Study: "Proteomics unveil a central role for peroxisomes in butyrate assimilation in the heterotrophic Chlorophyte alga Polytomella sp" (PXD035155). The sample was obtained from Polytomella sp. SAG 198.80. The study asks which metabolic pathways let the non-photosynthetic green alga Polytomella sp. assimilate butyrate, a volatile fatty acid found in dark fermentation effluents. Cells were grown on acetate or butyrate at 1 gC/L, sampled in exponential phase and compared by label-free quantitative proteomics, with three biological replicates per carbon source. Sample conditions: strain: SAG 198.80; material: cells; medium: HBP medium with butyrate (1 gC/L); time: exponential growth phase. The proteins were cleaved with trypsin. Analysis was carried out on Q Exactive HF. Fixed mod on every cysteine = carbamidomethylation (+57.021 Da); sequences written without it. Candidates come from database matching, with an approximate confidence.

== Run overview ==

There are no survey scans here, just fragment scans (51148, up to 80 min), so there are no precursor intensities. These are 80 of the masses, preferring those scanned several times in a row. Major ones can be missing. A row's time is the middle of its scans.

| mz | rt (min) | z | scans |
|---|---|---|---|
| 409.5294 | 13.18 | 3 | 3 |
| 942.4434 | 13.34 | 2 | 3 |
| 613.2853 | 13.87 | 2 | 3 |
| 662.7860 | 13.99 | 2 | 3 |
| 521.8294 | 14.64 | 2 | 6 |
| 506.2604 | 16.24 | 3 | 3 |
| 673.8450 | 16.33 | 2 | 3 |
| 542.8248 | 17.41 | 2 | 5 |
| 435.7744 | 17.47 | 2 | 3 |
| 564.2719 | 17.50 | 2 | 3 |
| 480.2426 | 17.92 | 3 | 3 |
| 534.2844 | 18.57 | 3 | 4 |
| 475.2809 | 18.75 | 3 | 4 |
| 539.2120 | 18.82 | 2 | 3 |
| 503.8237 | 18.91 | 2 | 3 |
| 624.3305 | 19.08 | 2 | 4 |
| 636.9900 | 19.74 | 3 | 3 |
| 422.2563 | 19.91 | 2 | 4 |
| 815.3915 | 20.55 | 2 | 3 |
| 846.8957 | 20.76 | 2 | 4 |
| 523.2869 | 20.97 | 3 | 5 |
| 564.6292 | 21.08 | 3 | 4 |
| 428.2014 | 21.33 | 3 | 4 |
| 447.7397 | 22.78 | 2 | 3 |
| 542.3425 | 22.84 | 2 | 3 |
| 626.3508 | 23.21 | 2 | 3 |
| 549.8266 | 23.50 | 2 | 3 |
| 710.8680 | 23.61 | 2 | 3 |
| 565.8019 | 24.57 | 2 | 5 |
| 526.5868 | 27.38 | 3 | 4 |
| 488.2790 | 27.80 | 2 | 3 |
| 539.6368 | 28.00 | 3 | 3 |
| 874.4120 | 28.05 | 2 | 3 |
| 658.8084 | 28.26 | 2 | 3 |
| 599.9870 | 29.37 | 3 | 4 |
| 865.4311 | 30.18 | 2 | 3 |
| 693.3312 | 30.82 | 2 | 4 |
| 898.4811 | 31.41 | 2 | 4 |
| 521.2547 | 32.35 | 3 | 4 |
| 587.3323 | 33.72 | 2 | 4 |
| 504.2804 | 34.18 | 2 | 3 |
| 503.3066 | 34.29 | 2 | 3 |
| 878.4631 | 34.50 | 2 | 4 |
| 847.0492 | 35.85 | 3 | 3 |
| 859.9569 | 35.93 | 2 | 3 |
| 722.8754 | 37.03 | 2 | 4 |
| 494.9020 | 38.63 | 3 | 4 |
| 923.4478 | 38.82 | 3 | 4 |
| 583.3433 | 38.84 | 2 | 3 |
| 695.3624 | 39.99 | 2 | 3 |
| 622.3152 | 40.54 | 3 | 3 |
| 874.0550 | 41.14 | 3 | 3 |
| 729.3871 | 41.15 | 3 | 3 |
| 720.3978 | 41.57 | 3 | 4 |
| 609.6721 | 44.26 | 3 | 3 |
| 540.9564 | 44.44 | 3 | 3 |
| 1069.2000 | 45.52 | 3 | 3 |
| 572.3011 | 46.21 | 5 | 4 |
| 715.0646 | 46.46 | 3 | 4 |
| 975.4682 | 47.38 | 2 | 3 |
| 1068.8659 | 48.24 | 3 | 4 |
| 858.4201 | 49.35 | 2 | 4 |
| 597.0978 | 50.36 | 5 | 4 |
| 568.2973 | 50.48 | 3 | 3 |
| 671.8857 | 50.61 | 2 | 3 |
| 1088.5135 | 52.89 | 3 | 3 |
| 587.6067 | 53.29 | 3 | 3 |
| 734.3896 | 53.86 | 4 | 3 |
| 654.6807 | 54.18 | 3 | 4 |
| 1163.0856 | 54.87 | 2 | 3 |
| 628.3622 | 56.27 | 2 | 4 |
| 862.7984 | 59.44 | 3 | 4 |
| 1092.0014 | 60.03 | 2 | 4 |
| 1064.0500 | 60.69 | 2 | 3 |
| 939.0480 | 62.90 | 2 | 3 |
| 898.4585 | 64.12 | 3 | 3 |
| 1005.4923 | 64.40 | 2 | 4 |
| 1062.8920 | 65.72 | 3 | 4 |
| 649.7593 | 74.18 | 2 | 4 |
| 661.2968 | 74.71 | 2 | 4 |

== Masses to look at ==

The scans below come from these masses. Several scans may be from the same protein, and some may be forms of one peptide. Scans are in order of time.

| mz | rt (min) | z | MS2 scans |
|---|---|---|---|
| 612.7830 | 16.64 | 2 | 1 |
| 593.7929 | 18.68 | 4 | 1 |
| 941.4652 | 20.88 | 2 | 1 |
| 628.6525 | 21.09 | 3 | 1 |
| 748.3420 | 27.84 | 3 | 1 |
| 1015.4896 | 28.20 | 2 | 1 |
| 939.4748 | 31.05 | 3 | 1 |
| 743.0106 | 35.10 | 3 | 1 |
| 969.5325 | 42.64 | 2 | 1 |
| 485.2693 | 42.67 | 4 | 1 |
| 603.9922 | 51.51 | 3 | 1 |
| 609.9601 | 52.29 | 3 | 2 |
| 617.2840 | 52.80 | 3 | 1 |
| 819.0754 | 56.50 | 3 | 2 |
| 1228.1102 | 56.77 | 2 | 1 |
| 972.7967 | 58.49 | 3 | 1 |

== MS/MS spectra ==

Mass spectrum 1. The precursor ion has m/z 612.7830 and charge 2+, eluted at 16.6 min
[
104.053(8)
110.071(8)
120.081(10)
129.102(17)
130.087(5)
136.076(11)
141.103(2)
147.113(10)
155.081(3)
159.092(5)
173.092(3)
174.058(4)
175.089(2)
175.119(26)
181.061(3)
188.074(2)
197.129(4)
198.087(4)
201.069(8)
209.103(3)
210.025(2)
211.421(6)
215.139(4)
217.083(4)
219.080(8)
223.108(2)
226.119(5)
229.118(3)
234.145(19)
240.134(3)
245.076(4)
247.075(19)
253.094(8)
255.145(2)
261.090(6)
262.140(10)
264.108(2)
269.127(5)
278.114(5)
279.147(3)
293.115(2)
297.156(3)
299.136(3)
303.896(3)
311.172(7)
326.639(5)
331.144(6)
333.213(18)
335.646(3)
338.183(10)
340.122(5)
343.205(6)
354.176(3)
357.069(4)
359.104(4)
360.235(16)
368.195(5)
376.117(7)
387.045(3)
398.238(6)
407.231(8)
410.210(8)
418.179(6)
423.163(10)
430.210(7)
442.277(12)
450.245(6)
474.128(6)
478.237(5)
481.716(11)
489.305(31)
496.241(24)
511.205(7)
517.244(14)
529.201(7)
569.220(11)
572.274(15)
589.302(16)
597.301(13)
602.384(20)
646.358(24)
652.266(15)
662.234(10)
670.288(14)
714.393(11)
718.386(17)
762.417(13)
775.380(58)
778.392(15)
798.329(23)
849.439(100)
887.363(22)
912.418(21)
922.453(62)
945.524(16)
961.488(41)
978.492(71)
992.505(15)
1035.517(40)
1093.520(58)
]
Best match: MDESCLGVVSK
ID confidence: confident
From: Uncharacterized protein (PPAR00522_LOCUS17685, A0A7S0VJG3, Polytomella parva)
Peak assignments: 147.113 is y1+; 234.145 is y2+; 333.213 is y3+; 489.305 is y5+; 602.384 is y6+; 762.417 is y7+; 978.492 is y9+; 1093.520 is y10+; 247.075 is b2+; 376.117 is b3+; 129.102 is y1-H2O+; 130.087 is y1-NH3+; 219.080 is a2+; 331.144 is CLG internal; 430.210 is CLGV internal; 104.053 is Imm-M

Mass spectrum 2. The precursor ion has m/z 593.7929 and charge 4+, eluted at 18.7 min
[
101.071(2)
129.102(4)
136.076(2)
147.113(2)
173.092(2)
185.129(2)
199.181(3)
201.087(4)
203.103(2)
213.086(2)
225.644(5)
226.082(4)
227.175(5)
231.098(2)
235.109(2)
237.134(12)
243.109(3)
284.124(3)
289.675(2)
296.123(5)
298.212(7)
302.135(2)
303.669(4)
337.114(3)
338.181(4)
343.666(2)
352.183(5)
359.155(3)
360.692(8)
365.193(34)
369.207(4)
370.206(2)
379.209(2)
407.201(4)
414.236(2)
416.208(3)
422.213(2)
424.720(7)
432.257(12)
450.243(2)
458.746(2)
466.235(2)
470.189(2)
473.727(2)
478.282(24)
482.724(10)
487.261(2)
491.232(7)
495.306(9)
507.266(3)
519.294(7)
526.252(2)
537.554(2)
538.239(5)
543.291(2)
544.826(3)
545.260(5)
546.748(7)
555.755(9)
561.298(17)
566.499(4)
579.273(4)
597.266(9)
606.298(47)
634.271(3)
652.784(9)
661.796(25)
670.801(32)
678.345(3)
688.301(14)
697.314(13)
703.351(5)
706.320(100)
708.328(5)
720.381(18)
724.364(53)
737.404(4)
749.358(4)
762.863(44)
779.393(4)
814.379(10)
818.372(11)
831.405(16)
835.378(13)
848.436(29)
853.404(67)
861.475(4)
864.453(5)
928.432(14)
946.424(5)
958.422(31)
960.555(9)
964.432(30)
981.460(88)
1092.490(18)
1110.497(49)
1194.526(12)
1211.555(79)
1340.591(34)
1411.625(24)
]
Best match: VHQIQNQLAETEQEYEREK
ID confidence: confident
From: Uncharacterized protein (PPAR00522_LOCUS17685, A0A7S0VJG3, Polytomella parva)
Peak assignments: 147.113 is y1+; 432.257 is y3+; 561.298 is y4+; 724.364 is y5+; 853.404 is y6+; 981.460 is y7+; 491.232 is y7++; 1110.497 is y8+; 555.755 is y8++; 1211.555 is y9+; 1340.591 is y10+; 670.801 is y10++; 1411.625 is y11+; 706.320 is y11++; 762.863 is y12++; 237.134 is b2+; 365.193 is b3+; 478.282 is b4+; 303.669 is b5++; 720.381 is b6+; 360.692 is b6++; 848.436 is b7+; 424.720 is b7++; 129.102 is y1-H2O+; 543.291 is y4-H2O+; 964.432 is y7-NH3+; 482.724 is y7-NH3++; 1092.490 is y8-H2O+; 546.748 is y8-H2O++; 1194.526 is y9-NH3+; 597.266 is y9-H2O++; 661.796 is y10-H2O++; 697.314 is y11-H2O++; 818.372 is y13-NH3++; 703.351 is b6-NH3+; 352.183 is b6-NH3++; 831.405 is b7-NH3+; 416.208 is b7-NH3++; 173.092 is AE-CO internal; 185.129 is LA internal; 201.087 is AE internal; 203.103 is ET-CO internal; 213.086 is ET-H2O internal; 231.098 is ET internal; 243.109 is QN internal; 284.124 is AET-H2O internal; 302.135 is AET internal; 359.155 is TEQ internal; 370.206 is QIQ internal; 379.209 is HQI internal; 507.266 is HQIQ internal; 101.071 is Imm-Q; 136.076 is Imm-Y

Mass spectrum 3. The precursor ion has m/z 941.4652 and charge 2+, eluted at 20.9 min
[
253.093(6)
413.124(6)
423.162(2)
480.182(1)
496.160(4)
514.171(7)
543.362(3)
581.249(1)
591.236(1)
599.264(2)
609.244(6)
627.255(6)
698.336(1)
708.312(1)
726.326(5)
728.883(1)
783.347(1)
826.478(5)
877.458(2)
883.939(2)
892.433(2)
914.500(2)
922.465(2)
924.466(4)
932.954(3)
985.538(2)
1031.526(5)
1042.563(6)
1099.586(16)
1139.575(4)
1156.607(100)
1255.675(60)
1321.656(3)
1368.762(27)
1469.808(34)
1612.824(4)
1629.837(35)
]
Best match: DHCTLVGGGANQEAILAR
ID confidence: confident
From: Uncharacterized protein (PPAR00522_LOCUS17685, A0A7S0VJG3, Polytomella parva)
Peak assignments: 543.362 is y5+; 914.500 is y8+; 985.538 is y9+; 1042.563 is y10+; 1099.586 is y11+; 1156.607 is y12+; 1255.675 is y13+; 1368.762 is y14+; 1469.808 is y15+; 1629.837 is y16+; 253.093 is b2+; 413.124 is b3+; 514.171 is b4+; 627.255 is b5+; 726.326 is b6+; 783.347 is b7+; 1139.575 is y12-NH3+; 1612.824 is y16-NH3+; 496.160 is b4-H2O+; 609.244 is b5-H2O+; 708.312 is b6-H2O+; 599.264 is a5+; 932.954 is precursor-NH3++

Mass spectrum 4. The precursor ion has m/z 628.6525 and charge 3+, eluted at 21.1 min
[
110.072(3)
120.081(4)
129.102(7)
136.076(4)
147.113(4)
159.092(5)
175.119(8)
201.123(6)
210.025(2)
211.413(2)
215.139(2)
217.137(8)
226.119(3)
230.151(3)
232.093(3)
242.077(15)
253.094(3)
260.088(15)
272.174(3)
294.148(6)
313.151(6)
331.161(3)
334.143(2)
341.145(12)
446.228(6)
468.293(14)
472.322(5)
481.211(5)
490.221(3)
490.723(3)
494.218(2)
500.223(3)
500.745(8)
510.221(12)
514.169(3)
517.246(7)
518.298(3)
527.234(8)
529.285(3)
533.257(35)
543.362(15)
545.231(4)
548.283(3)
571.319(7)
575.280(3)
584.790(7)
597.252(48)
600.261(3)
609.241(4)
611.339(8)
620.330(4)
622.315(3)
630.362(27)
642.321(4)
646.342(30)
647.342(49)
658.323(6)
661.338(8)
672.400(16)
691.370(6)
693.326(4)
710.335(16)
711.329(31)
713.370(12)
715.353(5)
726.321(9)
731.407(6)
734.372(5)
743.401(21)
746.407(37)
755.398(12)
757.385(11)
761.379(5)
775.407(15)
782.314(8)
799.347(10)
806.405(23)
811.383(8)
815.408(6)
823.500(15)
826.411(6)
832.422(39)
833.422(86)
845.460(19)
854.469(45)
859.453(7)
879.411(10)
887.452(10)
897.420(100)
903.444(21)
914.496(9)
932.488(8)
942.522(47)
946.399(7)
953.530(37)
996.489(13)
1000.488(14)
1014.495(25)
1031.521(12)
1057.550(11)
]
Best match: DHCTLVGGGANQEAILAR selected as M+2
ID confidence: possible
From: Uncharacterized protein (PPAR00522_LOCUS17685, A0A7S0VJG3, Polytomella parva), if the peptide is right
Peak assignments: 175.119 is y1+; 472.322 is y4+; 543.362 is y5+; 672.400 is y6+; 914.496 is y8+; 815.408 is y16++; 253.094 is b2+; 514.169 is b4+; 726.321 is b6+; 806.405 is y16-H2O++; 609.241 is b5-H2O+; 597.252 is b12-NH3++; 622.315 is precursor-NH3+++; 110.072 is Imm-H

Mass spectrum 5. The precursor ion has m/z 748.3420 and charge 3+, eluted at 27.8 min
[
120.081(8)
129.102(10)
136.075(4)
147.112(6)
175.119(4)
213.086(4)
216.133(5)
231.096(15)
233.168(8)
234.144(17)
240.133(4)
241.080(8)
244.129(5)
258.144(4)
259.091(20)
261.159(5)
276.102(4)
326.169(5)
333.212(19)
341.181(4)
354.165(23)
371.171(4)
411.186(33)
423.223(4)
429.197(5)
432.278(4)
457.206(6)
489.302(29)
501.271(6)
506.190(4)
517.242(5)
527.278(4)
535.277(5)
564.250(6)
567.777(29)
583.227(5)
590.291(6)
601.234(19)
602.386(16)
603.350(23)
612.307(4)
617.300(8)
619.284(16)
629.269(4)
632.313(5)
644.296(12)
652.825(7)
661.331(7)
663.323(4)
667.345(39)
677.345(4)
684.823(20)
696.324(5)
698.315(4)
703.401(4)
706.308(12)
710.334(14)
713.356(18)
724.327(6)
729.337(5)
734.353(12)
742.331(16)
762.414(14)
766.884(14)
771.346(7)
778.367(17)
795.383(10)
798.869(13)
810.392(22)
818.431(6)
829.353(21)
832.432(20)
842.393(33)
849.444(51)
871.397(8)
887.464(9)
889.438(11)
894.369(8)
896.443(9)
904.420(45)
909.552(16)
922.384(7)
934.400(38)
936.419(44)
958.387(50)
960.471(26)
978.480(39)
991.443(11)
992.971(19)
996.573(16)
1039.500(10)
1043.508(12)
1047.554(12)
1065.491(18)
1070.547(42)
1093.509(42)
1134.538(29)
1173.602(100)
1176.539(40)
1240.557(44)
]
Compared with scan 1, the neutral mass is about 1018.45 Da heavier. Shared peaks include that scan's y1+, y2+, y3+, y5+, y6+, y7+, y9+ and y10+.
Best match: EELGMSLDKM(+15.99)DESCLGVVSK
ID confidence: confident
From: Uncharacterized protein (PPAR00522_LOCUS17685, A0A7S0VJG3, Polytomella parva)
Peak assignments: 147.112 is y1+; 234.144 is y2+; 333.212 is y3+; 432.278 is y4+; 489.302 is y5+; 602.386 is y6+; 762.414 is y7+; 849.444 is y8+; 978.480 is y9+; 1093.509 is y10+; 1240.557 is y11+; 684.823 is y12++; 742.331 is y13++; 798.869 is y14++; 842.393 is y15++; 936.419 is y17++; 992.971 is y18++; 259.091 is b2+; 429.197 is b4+; 129.102 is y1-H2O+; 216.133 is y2-H2O+; 832.432 is y8-NH3+; 960.471 is y9-H2O+; 652.825 is y12-CH4SO++; 710.334 is y13-CH4SO++; 766.884 is y14-CH4SO++; 810.392 is y15-CH4SO++; 241.080 is b2-H2O+; 354.165 is b3-H2O+; 411.186 is b4-H2O+; 231.096 is a2+; 276.102 is GMS internal; 506.190 is DKM(+15.99)D internal
Likely co-fragmented peptide: YGHNEIDEPM(+15.99)FTQPLM(+15.99)YK (3+), giving 457.206 is y3+; 601.234 is b5+; 667.345 is y5+; 958.387 is b8+

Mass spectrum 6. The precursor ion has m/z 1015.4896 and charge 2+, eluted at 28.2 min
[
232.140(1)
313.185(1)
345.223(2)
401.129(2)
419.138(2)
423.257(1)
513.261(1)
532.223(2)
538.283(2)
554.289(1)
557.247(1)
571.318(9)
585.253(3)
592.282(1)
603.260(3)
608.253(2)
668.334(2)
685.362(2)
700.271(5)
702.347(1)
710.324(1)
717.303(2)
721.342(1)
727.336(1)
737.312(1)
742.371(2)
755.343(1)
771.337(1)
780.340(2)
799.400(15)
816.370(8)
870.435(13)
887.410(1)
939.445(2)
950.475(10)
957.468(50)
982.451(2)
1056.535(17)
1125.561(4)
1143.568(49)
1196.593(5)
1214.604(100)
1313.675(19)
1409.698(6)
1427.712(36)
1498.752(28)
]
Best match: DSTDLANVASVSAGGNPEIGR
ID confidence: confident
From: Uncharacterized protein (PPAR00522_LOCUS17685, A0A7S0VJG3, Polytomella parva)
Peak assignments: 232.140 is y2+; 345.223 is y3+; 571.318 is y5+; 685.362 is y6+; 742.371 is y7+; 799.400 is y8+; 870.435 is y9+; 957.468 is y10+; 1056.535 is y11+; 1143.568 is y12+; 1214.604 is y13+; 1313.675 is y14+; 1427.712 is y15+; 1498.752 is y16+; 419.138 is b4+; 532.223 is b5+; 603.260 is b6+; 717.303 is b7+; 816.370 is b8+; 887.410 is b9+; 554.289 is y5-NH3+; 668.334 is y6-NH3+; 1125.561 is y12-H2O+; 1196.593 is y13-H2O+; 1409.698 is y15-H2O+; 401.129 is b4-H2O+; 585.253 is b6-H2O+; 700.271 is b7-NH3+

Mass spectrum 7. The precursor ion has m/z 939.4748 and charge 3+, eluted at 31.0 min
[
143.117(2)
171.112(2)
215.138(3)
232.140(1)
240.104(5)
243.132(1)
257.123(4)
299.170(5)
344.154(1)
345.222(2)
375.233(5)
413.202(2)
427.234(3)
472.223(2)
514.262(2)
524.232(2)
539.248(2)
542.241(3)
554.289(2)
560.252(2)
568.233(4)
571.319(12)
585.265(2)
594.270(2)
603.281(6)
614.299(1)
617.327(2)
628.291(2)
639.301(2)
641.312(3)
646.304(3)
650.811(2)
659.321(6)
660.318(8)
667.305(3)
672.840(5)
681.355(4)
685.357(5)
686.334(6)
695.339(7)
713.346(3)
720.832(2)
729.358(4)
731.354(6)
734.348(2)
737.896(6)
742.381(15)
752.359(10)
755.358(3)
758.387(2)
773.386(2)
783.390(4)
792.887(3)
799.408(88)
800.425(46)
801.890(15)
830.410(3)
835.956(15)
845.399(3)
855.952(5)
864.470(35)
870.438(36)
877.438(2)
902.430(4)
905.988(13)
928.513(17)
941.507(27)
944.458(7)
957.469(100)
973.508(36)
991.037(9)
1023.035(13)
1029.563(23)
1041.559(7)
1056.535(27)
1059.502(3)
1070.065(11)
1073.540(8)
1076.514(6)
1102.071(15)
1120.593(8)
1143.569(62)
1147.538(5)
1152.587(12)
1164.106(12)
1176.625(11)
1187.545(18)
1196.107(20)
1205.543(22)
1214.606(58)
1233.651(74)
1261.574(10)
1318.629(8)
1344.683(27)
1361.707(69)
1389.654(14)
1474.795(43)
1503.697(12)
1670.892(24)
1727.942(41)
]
Compared with scan 6, this peptide measures about 786.44 Da heavier. Recurring here: that scan's y6+, y7+, y8+, y9+, y10+, y11+, y12+ and y13+.
Best match: EISTEVKDSTDLANVASVSAGGNPEIGR
ID confidence: probable
From: Uncharacterized protein (PPAR00522_LOCUS17685, A0A7S0VJG3, Polytomella parva)
Peak assignments: 232.140 is y2+; 345.222 is y3+; 571.319 is y5+; 685.357 is y6+; 742.381 is y7+; 799.408 is y8+; 870.438 is y9+; 957.469 is y10+; 1056.535 is y11+; 1143.569 is y12+; 1214.606 is y13+; 243.132 is b2+; 560.252 is b5+; 659.321 is b6+; 902.430 is b8+; 1205.543 is b11+; 603.281 is b11++; 1318.629 is b12+; 1389.654 is b13+; 695.339 is b13++; 1503.697 is b14+; 752.359 is b14++; 801.890 is b15++; 554.289 is y5-NH3+; 413.202 is b4-H2O+; 542.241 is b5-H2O+; 641.312 is b6-H2O+; 1187.545 is b11-H2O+; 594.270 is b11-H2O++; 650.811 is b12-H2O++; 686.334 is b13-H2O++; 792.887 is b15-H2O++; 215.138 is a2+
Likely co-fragmented peptide: AVQQSTGTVAM(+15.99)GPVIQGFTKPVNDLSR (3+), giving 171.112 is b2+; 299.170 is b3+; 375.233 is y3+; 514.262 is b5+; 800.425 is y7+; 928.513 is y8+; 1029.563 is y9+; 1147.538 is b12+; 1176.625 is y10+; 1233.651 is y11+; 1361.707 is y12+; 1474.795 is y13+; 1727.942 is y16+

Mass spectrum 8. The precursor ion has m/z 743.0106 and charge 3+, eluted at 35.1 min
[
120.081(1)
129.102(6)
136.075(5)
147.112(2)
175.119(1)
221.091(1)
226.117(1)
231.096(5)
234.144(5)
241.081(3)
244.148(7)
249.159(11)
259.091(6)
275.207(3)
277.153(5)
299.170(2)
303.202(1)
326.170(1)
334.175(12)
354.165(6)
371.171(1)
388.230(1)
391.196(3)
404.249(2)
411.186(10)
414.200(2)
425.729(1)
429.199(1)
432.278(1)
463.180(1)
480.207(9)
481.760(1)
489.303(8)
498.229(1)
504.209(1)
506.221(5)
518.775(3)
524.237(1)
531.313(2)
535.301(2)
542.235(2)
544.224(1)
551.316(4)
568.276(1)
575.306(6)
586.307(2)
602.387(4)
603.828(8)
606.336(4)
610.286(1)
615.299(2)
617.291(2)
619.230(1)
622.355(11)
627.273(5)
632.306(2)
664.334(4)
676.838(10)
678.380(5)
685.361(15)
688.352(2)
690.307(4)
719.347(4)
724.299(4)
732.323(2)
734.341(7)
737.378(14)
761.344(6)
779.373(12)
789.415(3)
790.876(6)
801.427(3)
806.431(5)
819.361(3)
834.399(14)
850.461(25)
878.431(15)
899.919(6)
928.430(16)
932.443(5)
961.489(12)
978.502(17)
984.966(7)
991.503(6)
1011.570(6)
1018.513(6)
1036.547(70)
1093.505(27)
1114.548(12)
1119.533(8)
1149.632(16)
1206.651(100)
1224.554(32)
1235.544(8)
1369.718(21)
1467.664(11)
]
Relative to scan 5, this peptide measures about 15.99 Da lighter. Recurring here: scan 5's b4+, y1+, y2+, y4+, y5+, y6+, y9+ and y10+. Shifted by that mass, divided by the ion's charge: scan 5's y11+ to 1224.554, y12++ to 676.838, y13++ to 734.341, y14++ to 790.876, y15++ to 834.399.
Best match: EELGMSLDKMDESCLGVVSK
ID confidence: confident
From: Uncharacterized protein (PPAR00522_LOCUS17685, A0A7S0VJG3, Polytomella parva)
Peak assignments: 147.112 is y1+; 234.144 is y2+; 432.278 is y4+; 489.303 is y5+; 602.387 is y6+; 978.502 is y9+; 1093.505 is y10+; 1224.554 is y11+; 676.838 is y12++; 1467.664 is y13+; 734.341 is y13++; 790.876 is y14++; 834.399 is y15++; 899.919 is y16++; 928.430 is y17++; 984.966 is y18++; 259.091 is b2+; 429.199 is b4+; 129.102 is y1-H2O+; 241.081 is b2-H2O+; 354.165 is b3-H2O+; 411.186 is b4-H2O+; 542.235 is b5-H2O+; 724.299 is b13-H2O++; 231.096 is a2+; 504.209 is KMDE internal

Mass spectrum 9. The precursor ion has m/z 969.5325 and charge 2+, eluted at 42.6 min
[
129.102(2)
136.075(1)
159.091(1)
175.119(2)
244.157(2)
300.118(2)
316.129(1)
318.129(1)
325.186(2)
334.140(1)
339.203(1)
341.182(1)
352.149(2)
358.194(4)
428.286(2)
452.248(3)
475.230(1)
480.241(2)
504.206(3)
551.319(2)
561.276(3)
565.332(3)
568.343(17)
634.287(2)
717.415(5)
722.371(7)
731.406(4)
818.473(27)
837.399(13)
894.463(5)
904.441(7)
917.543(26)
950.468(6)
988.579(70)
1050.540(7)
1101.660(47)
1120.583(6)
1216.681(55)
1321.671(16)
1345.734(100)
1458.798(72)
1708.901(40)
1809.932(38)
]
Best match: KTSYLEDIAVTTGATLVR
ID confidence: confident
From: Uncharacterized protein (PPAR00522_LOCUS17685, A0A7S0VJG3, Polytomella parva)
Peak assignments: 175.119 is y1+; 717.415 is y7+; 818.473 is y8+; 917.543 is y9+; 988.579 is y10+; 1101.660 is y11+; 1216.681 is y12+; 1345.734 is y13+; 1458.798 is y14+; 1708.901 is y16+; 1809.932 is y17+; 480.241 is b4+; 722.371 is b6+; 837.399 is b7+; 950.468 is b8+; 1120.583 is b10+; 452.248 is a4+; 334.140 is TSY-H2O internal; 352.149 is TSY internal; 136.075 is Imm-Y

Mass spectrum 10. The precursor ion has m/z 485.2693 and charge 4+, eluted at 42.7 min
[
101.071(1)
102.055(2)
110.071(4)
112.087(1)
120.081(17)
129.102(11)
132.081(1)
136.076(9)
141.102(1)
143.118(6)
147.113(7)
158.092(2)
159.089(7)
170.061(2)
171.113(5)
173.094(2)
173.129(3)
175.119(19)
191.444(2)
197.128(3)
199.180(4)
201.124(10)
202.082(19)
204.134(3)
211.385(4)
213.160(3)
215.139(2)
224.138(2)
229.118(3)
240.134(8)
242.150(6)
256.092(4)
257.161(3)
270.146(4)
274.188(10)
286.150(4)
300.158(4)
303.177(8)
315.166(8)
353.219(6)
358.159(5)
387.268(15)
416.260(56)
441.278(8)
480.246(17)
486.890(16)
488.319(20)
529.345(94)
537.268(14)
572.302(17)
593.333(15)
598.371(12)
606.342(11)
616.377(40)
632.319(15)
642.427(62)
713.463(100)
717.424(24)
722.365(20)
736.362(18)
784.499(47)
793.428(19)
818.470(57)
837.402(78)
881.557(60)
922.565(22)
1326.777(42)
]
Same neutral mass as scan 9, at another charge and at about the same time. Shared peaks include that scan's b4+, b6+, b7+, y1+, y7+ and y8+.
Best match: KTSYLEDIAVTTGATLVR
ID confidence: confident
From: Uncharacterized protein (PPAR00522_LOCUS17685, A0A7S0VJG3, Polytomella parva)
Peak assignments: 175.119 is y1+; 274.188 is y2+; 387.268 is y3+; 488.319 is y4+; 616.377 is y6+; 717.424 is y7+; 818.470 is y8+; 480.246 is b4+; 593.333 is b5+; 722.365 is b6+; 837.402 is b7+; 158.092 is y1-NH3+; 257.161 is y2-NH3+; 598.371 is y6-H2O+; 300.158 is b3-NH3+; 358.159 is LED internal; 102.055 is Imm-E; 112.087 is Imm-R-NH3; 136.076 is Imm-Y
Likely co-fragmented peptide: SNIVGTPAALLLQR (3+), giving 202.082 is b2+; 303.177 is y2+; 315.166 is b3+; 416.260 is y3+; 529.345 is y4+; 572.302 is b6+; 642.427 is y5+; 713.463 is y6+; 784.499 is y7+; 881.557 is y8+

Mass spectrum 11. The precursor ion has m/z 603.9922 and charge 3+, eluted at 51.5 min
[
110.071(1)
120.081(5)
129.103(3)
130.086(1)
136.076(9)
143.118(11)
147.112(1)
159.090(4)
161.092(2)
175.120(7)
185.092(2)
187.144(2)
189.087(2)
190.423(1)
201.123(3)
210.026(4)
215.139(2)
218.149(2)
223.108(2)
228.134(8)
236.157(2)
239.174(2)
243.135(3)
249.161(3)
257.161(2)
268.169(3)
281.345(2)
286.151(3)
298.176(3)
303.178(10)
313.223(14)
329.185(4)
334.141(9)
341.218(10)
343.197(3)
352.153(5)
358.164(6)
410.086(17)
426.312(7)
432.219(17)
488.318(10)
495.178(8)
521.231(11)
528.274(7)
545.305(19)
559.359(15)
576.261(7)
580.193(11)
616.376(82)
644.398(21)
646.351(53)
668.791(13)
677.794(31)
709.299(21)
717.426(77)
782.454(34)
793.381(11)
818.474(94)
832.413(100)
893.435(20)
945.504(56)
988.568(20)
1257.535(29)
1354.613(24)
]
Against scan 10, the neutral mass is about 128.09 Da lighter. The peaks in common include that scan's y1+, y4+, y6+, y7+ and y8+. Moved by the same mass: scan 10's b4+ to 352.153 (b3+ here), b7+ to 709.299 (b6+ here).
Best match: TSYLEDIAVTTGATLVR
ID confidence: confident
From: Uncharacterized protein (PPAR00522_LOCUS17685, A0A7S0VJG3, Polytomella parva)
Peak assignments: 175.120 is y1+; 488.318 is y4+; 559.359 is y5+; 616.376 is y6+; 717.426 is y7+; 818.474 is y8+; 988.568 is y10+; 189.087 is b2+; 352.153 is b3+; 709.299 is b6+; 893.435 is b8+; 257.161 is y2-NH3+; 334.141 is b3-H2O+; 576.261 is b5-H2O+; 161.092 is a2+; 343.197 is GATL internal; 358.164 is LED internal; 136.076 is Imm-Y

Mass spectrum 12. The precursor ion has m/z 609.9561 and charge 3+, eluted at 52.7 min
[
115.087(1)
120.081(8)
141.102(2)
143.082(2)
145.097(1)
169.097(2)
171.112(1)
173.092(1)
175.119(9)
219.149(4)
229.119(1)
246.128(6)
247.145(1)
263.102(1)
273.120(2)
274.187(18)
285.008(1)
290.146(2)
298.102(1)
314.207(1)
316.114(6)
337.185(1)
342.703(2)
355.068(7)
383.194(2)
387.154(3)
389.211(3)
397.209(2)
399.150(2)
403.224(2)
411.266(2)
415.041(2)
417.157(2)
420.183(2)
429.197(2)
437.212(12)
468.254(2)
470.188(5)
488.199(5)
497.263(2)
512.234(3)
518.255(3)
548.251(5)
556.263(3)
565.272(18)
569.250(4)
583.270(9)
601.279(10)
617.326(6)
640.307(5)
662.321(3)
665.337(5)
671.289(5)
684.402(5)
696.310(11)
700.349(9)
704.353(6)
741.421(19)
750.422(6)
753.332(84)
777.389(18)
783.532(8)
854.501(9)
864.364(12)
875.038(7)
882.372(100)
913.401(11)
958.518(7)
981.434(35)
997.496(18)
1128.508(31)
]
Best match: TAEDALVFVEGMQFDR
ID confidence: confident
From: Uncharacterized protein (PPAR00522_LOCUS17685, A0A7S0VJG3, Polytomella parva)
Peak assignments: 175.119 is y1+; 290.146 is y2+; 437.212 is y3+; 565.272 is y4+; 696.310 is y5+; 753.332 is y6+; 882.372 is y7+; 981.434 is y8+; 1128.508 is y9+; 173.092 is b2+; 417.157 is b4+; 488.199 is b5+; 601.279 is b6+; 700.349 is b7+; 273.120 is y2-NH3+; 420.183 is y3-NH3+; 548.251 is y4-NH3+; 864.364 is y7-H2O+; 662.321 is y11-NH3++; 399.150 is b4-H2O+; 470.188 is b5-H2O+; 583.270 is b6-H2O+; 145.097 is a2+; 219.149 is VF-CO internal; 229.119 is VE internal; 247.145 is VF internal; 263.102 is FD internal; 298.102 is AED-H2O internal; 316.114 is AED internal; 429.197 is EDAL internal; 120.081 is Imm-F

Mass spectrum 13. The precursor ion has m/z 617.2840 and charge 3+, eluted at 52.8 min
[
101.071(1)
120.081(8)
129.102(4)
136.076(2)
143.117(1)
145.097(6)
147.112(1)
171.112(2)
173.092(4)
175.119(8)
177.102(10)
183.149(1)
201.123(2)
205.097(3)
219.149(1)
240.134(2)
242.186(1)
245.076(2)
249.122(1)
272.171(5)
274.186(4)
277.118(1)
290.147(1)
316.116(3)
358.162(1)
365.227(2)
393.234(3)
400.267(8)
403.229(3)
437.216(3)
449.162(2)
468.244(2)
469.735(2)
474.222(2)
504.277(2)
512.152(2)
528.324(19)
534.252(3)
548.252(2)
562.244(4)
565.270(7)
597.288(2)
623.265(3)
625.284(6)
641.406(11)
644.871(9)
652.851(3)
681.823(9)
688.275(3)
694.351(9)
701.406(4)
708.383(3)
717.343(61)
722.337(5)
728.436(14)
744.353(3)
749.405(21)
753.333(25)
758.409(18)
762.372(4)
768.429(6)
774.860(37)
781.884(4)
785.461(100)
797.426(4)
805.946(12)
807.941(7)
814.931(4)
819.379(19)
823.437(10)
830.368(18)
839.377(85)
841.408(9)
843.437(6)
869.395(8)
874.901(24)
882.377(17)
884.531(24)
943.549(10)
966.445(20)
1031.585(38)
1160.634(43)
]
Best match: unknown

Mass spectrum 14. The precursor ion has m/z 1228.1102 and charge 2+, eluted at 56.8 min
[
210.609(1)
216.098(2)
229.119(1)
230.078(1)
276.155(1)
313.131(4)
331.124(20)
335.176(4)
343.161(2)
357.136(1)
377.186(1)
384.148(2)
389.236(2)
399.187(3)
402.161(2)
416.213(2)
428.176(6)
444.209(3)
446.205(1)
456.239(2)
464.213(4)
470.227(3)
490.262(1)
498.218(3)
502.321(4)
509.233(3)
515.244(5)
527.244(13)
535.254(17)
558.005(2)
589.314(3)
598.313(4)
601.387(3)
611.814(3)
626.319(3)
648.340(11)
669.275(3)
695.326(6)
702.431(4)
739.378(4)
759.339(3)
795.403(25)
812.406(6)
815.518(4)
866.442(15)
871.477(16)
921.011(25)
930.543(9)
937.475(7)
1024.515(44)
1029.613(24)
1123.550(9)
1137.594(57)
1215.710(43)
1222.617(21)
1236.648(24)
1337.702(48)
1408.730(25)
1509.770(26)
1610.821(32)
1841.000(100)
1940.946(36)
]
Best match: TNDLAGDGTTTATVLSAAFIAEGMK
ID confidence: confident
From: Uncharacterized protein (PPAR00522_LOCUS17685, A0A7S0VJG3, Polytomella parva)
Peak assignments: 335.176 is y3+; 464.213 is y4+; 535.254 is y5+; 648.340 is y6+; 795.403 is y7+; 866.442 is y8+; 937.475 is y9+; 1024.515 is y10+; 1137.594 is y11+; 1236.648 is y12+; 1337.702 is y13+; 1408.730 is y14+; 1509.770 is y15+; 1610.821 is y16+; 1940.946 is y20+; 216.098 is b2+; 331.124 is b3+; 444.209 is b4+; 515.244 is b5+; 446.205 is y4-H2O+; 498.218 is b5-NH3+; 669.275 is b7-H2O+; 416.213 is a4+; 229.119 is DL internal; 230.078 is ND internal; 343.161 is NDL internal

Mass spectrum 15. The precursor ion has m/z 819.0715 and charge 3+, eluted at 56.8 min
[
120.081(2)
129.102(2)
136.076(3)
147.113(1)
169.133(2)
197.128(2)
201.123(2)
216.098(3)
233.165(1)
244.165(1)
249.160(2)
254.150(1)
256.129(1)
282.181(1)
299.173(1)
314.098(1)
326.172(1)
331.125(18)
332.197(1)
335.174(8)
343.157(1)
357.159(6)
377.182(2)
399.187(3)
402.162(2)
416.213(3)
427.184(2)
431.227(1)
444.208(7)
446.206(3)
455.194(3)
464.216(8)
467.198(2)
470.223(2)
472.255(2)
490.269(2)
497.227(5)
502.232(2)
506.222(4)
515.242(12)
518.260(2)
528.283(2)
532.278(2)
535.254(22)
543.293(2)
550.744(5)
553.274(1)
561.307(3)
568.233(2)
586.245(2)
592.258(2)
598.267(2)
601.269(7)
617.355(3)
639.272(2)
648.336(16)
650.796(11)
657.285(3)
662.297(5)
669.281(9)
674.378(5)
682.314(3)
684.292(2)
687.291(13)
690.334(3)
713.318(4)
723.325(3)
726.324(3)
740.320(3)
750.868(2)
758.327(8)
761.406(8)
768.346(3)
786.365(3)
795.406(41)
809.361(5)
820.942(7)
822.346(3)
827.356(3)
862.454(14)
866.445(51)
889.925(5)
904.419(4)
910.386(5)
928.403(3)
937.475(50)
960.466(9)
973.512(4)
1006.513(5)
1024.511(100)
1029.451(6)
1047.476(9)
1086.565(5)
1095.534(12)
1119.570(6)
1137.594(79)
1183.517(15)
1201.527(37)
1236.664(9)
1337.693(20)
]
The same neutral mass as scan 14, at another charge and at about the same time. The peaks in common include that scan's y6+, y7+, y8+, y9+, y10+, y11+, y12+ and y13+.
Best match: TNDLAGDGTTTATVLSAAFIAEGMK
ID confidence: confident
From: Uncharacterized protein (PPAR00522_LOCUS17685, A0A7S0VJG3, Polytomella parva)
Peak assignments: 147.113 is y1+; 335.174 is y3+; 464.216 is y4+; 535.254 is y5+; 648.336 is y6+; 795.406 is y7+; 866.445 is y8+; 937.475 is y9+; 1024.511 is y10+; 1137.594 is y11+; 1236.664 is y12+; 1337.693 is y13+; 1006.513 is y21++; 216.098 is b2+; 331.125 is b3+; 444.208 is b4+; 515.242 is b5+; 687.291 is b7+; 129.102 is y1-H2O+; 446.206 is y4-H2O+; 1119.570 is y11-H2O+; 314.098 is b3-NH3+; 427.184 is b4-NH3+; 497.227 is b5-H2O+; 669.281 is b7-H2O+; 827.356 is b9-H2O+; 928.403 is b10-H2O+; 1029.451 is b11-H2O+; 1201.527 is b13-H2O+; 416.213 is a4+; 201.123 is TV internal; 332.197 is AFI internal; 377.182 is SAAF internal; 120.081 is Imm-F

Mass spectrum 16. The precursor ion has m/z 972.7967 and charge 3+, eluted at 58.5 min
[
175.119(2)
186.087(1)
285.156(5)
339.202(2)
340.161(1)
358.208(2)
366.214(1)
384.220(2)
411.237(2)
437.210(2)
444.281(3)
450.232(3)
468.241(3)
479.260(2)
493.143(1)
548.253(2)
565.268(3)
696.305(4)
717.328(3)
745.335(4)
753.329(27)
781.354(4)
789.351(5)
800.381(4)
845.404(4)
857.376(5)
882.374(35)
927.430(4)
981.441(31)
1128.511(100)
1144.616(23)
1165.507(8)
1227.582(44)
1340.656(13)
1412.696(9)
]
Compared with scan 12, the neutral mass is about 1088.52 Da heavier. Shared peaks include that scan's y1+, y3+, y4+, y5+, y6+, y7+, y8+ and y9+.
Best match: QGVVTMEESKTAEDALVFVEGMQFDR
ID confidence: confident
From: Uncharacterized protein (PPAR00522_LOCUS17685, A0A7S0VJG3, Polytomella parva)
Peak assignments: 175.119 is y1+; 437.210 is y3+; 565.268 is y4+; 696.305 is y5+; 753.329 is y6+; 882.374 is y7+; 981.441 is y8+; 1128.511 is y9+; 1227.582 is y10+; 1340.656 is y11+; 186.087 is b2+; 285.156 is b3+; 384.220 is b4+; 845.404 is b16++; 548.253 is y4-NH3+; 366.214 is b4-H2O+; 468.241 is b5-NH3+; 857.376 is b8-NH3+

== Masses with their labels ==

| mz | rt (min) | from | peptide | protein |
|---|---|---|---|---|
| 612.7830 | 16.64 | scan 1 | MDESCLGVVSK | Uncharacterized protein (A0A7S0VJG3) |
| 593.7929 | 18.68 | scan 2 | VHQIQNQLAETEQEYEREK | Uncharacterized protein (A0A7S0VJG3) |
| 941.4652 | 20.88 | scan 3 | DHCTLVGGGANQEAILAR | Uncharacterized protein (A0A7S0VJG3) |
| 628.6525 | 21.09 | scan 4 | DHCTLVGGGANQEAILAR selected as M+2 (uncertain) | Uncharacterized protein (A0A7S0VJG3), if the peptide is right |
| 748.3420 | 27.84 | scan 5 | EELGMSLDKM(+15.99)DESCLGVVSK | Uncharacterized protein (A0A7S0VJG3) |
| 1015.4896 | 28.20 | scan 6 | DSTDLANVASVSAGGNPEIGR | Uncharacterized protein (A0A7S0VJG3) |
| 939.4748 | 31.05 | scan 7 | EISTEVKDSTDLANVASVSAGGNPEIGR | Uncharacterized protein (A0A7S0VJG3) |
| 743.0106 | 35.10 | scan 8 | EELGMSLDKMDESCLGVVSK | Uncharacterized protein (A0A7S0VJG3) |
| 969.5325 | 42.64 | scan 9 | KTSYLEDIAVTTGATLVR | Uncharacterized protein (A0A7S0VJG3) |
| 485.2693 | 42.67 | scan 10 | KTSYLEDIAVTTGATLVR | Uncharacterized protein (A0A7S0VJG3) |
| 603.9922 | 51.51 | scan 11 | TSYLEDIAVTTGATLVR | Uncharacterized protein (A0A7S0VJG3) |
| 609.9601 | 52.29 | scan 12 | TAEDALVFVEGMQFDR | Uncharacterized protein (A0A7S0VJG3) |
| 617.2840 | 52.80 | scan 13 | not assigned | - |
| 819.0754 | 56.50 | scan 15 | TNDLAGDGTTTATVLSAAFIAEGMK | Uncharacterized protein (A0A7S0VJG3) |
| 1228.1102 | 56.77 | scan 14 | TNDLAGDGTTTATVLSAAFIAEGMK | Uncharacterized protein (A0A7S0VJG3) |
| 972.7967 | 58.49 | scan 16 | QGVVTMEESKTAEDALVFVEGMQFDR | Uncharacterized protein (A0A7S0VJG3) |

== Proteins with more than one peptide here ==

- Scans 1, 2, 3, 5, 6, 7, 8, 9, 10, 11, 12, 14, 15 and 16: 11 peptides of Uncharacterized protein (PPAR00522_LOCUS17685, A0A7S0VJG3, Polytomella parva). These scans cover residues 116-140, 168-195, 207-232, 320-357 and 363-399 of its 585 residues. Scan 4 may belong here too.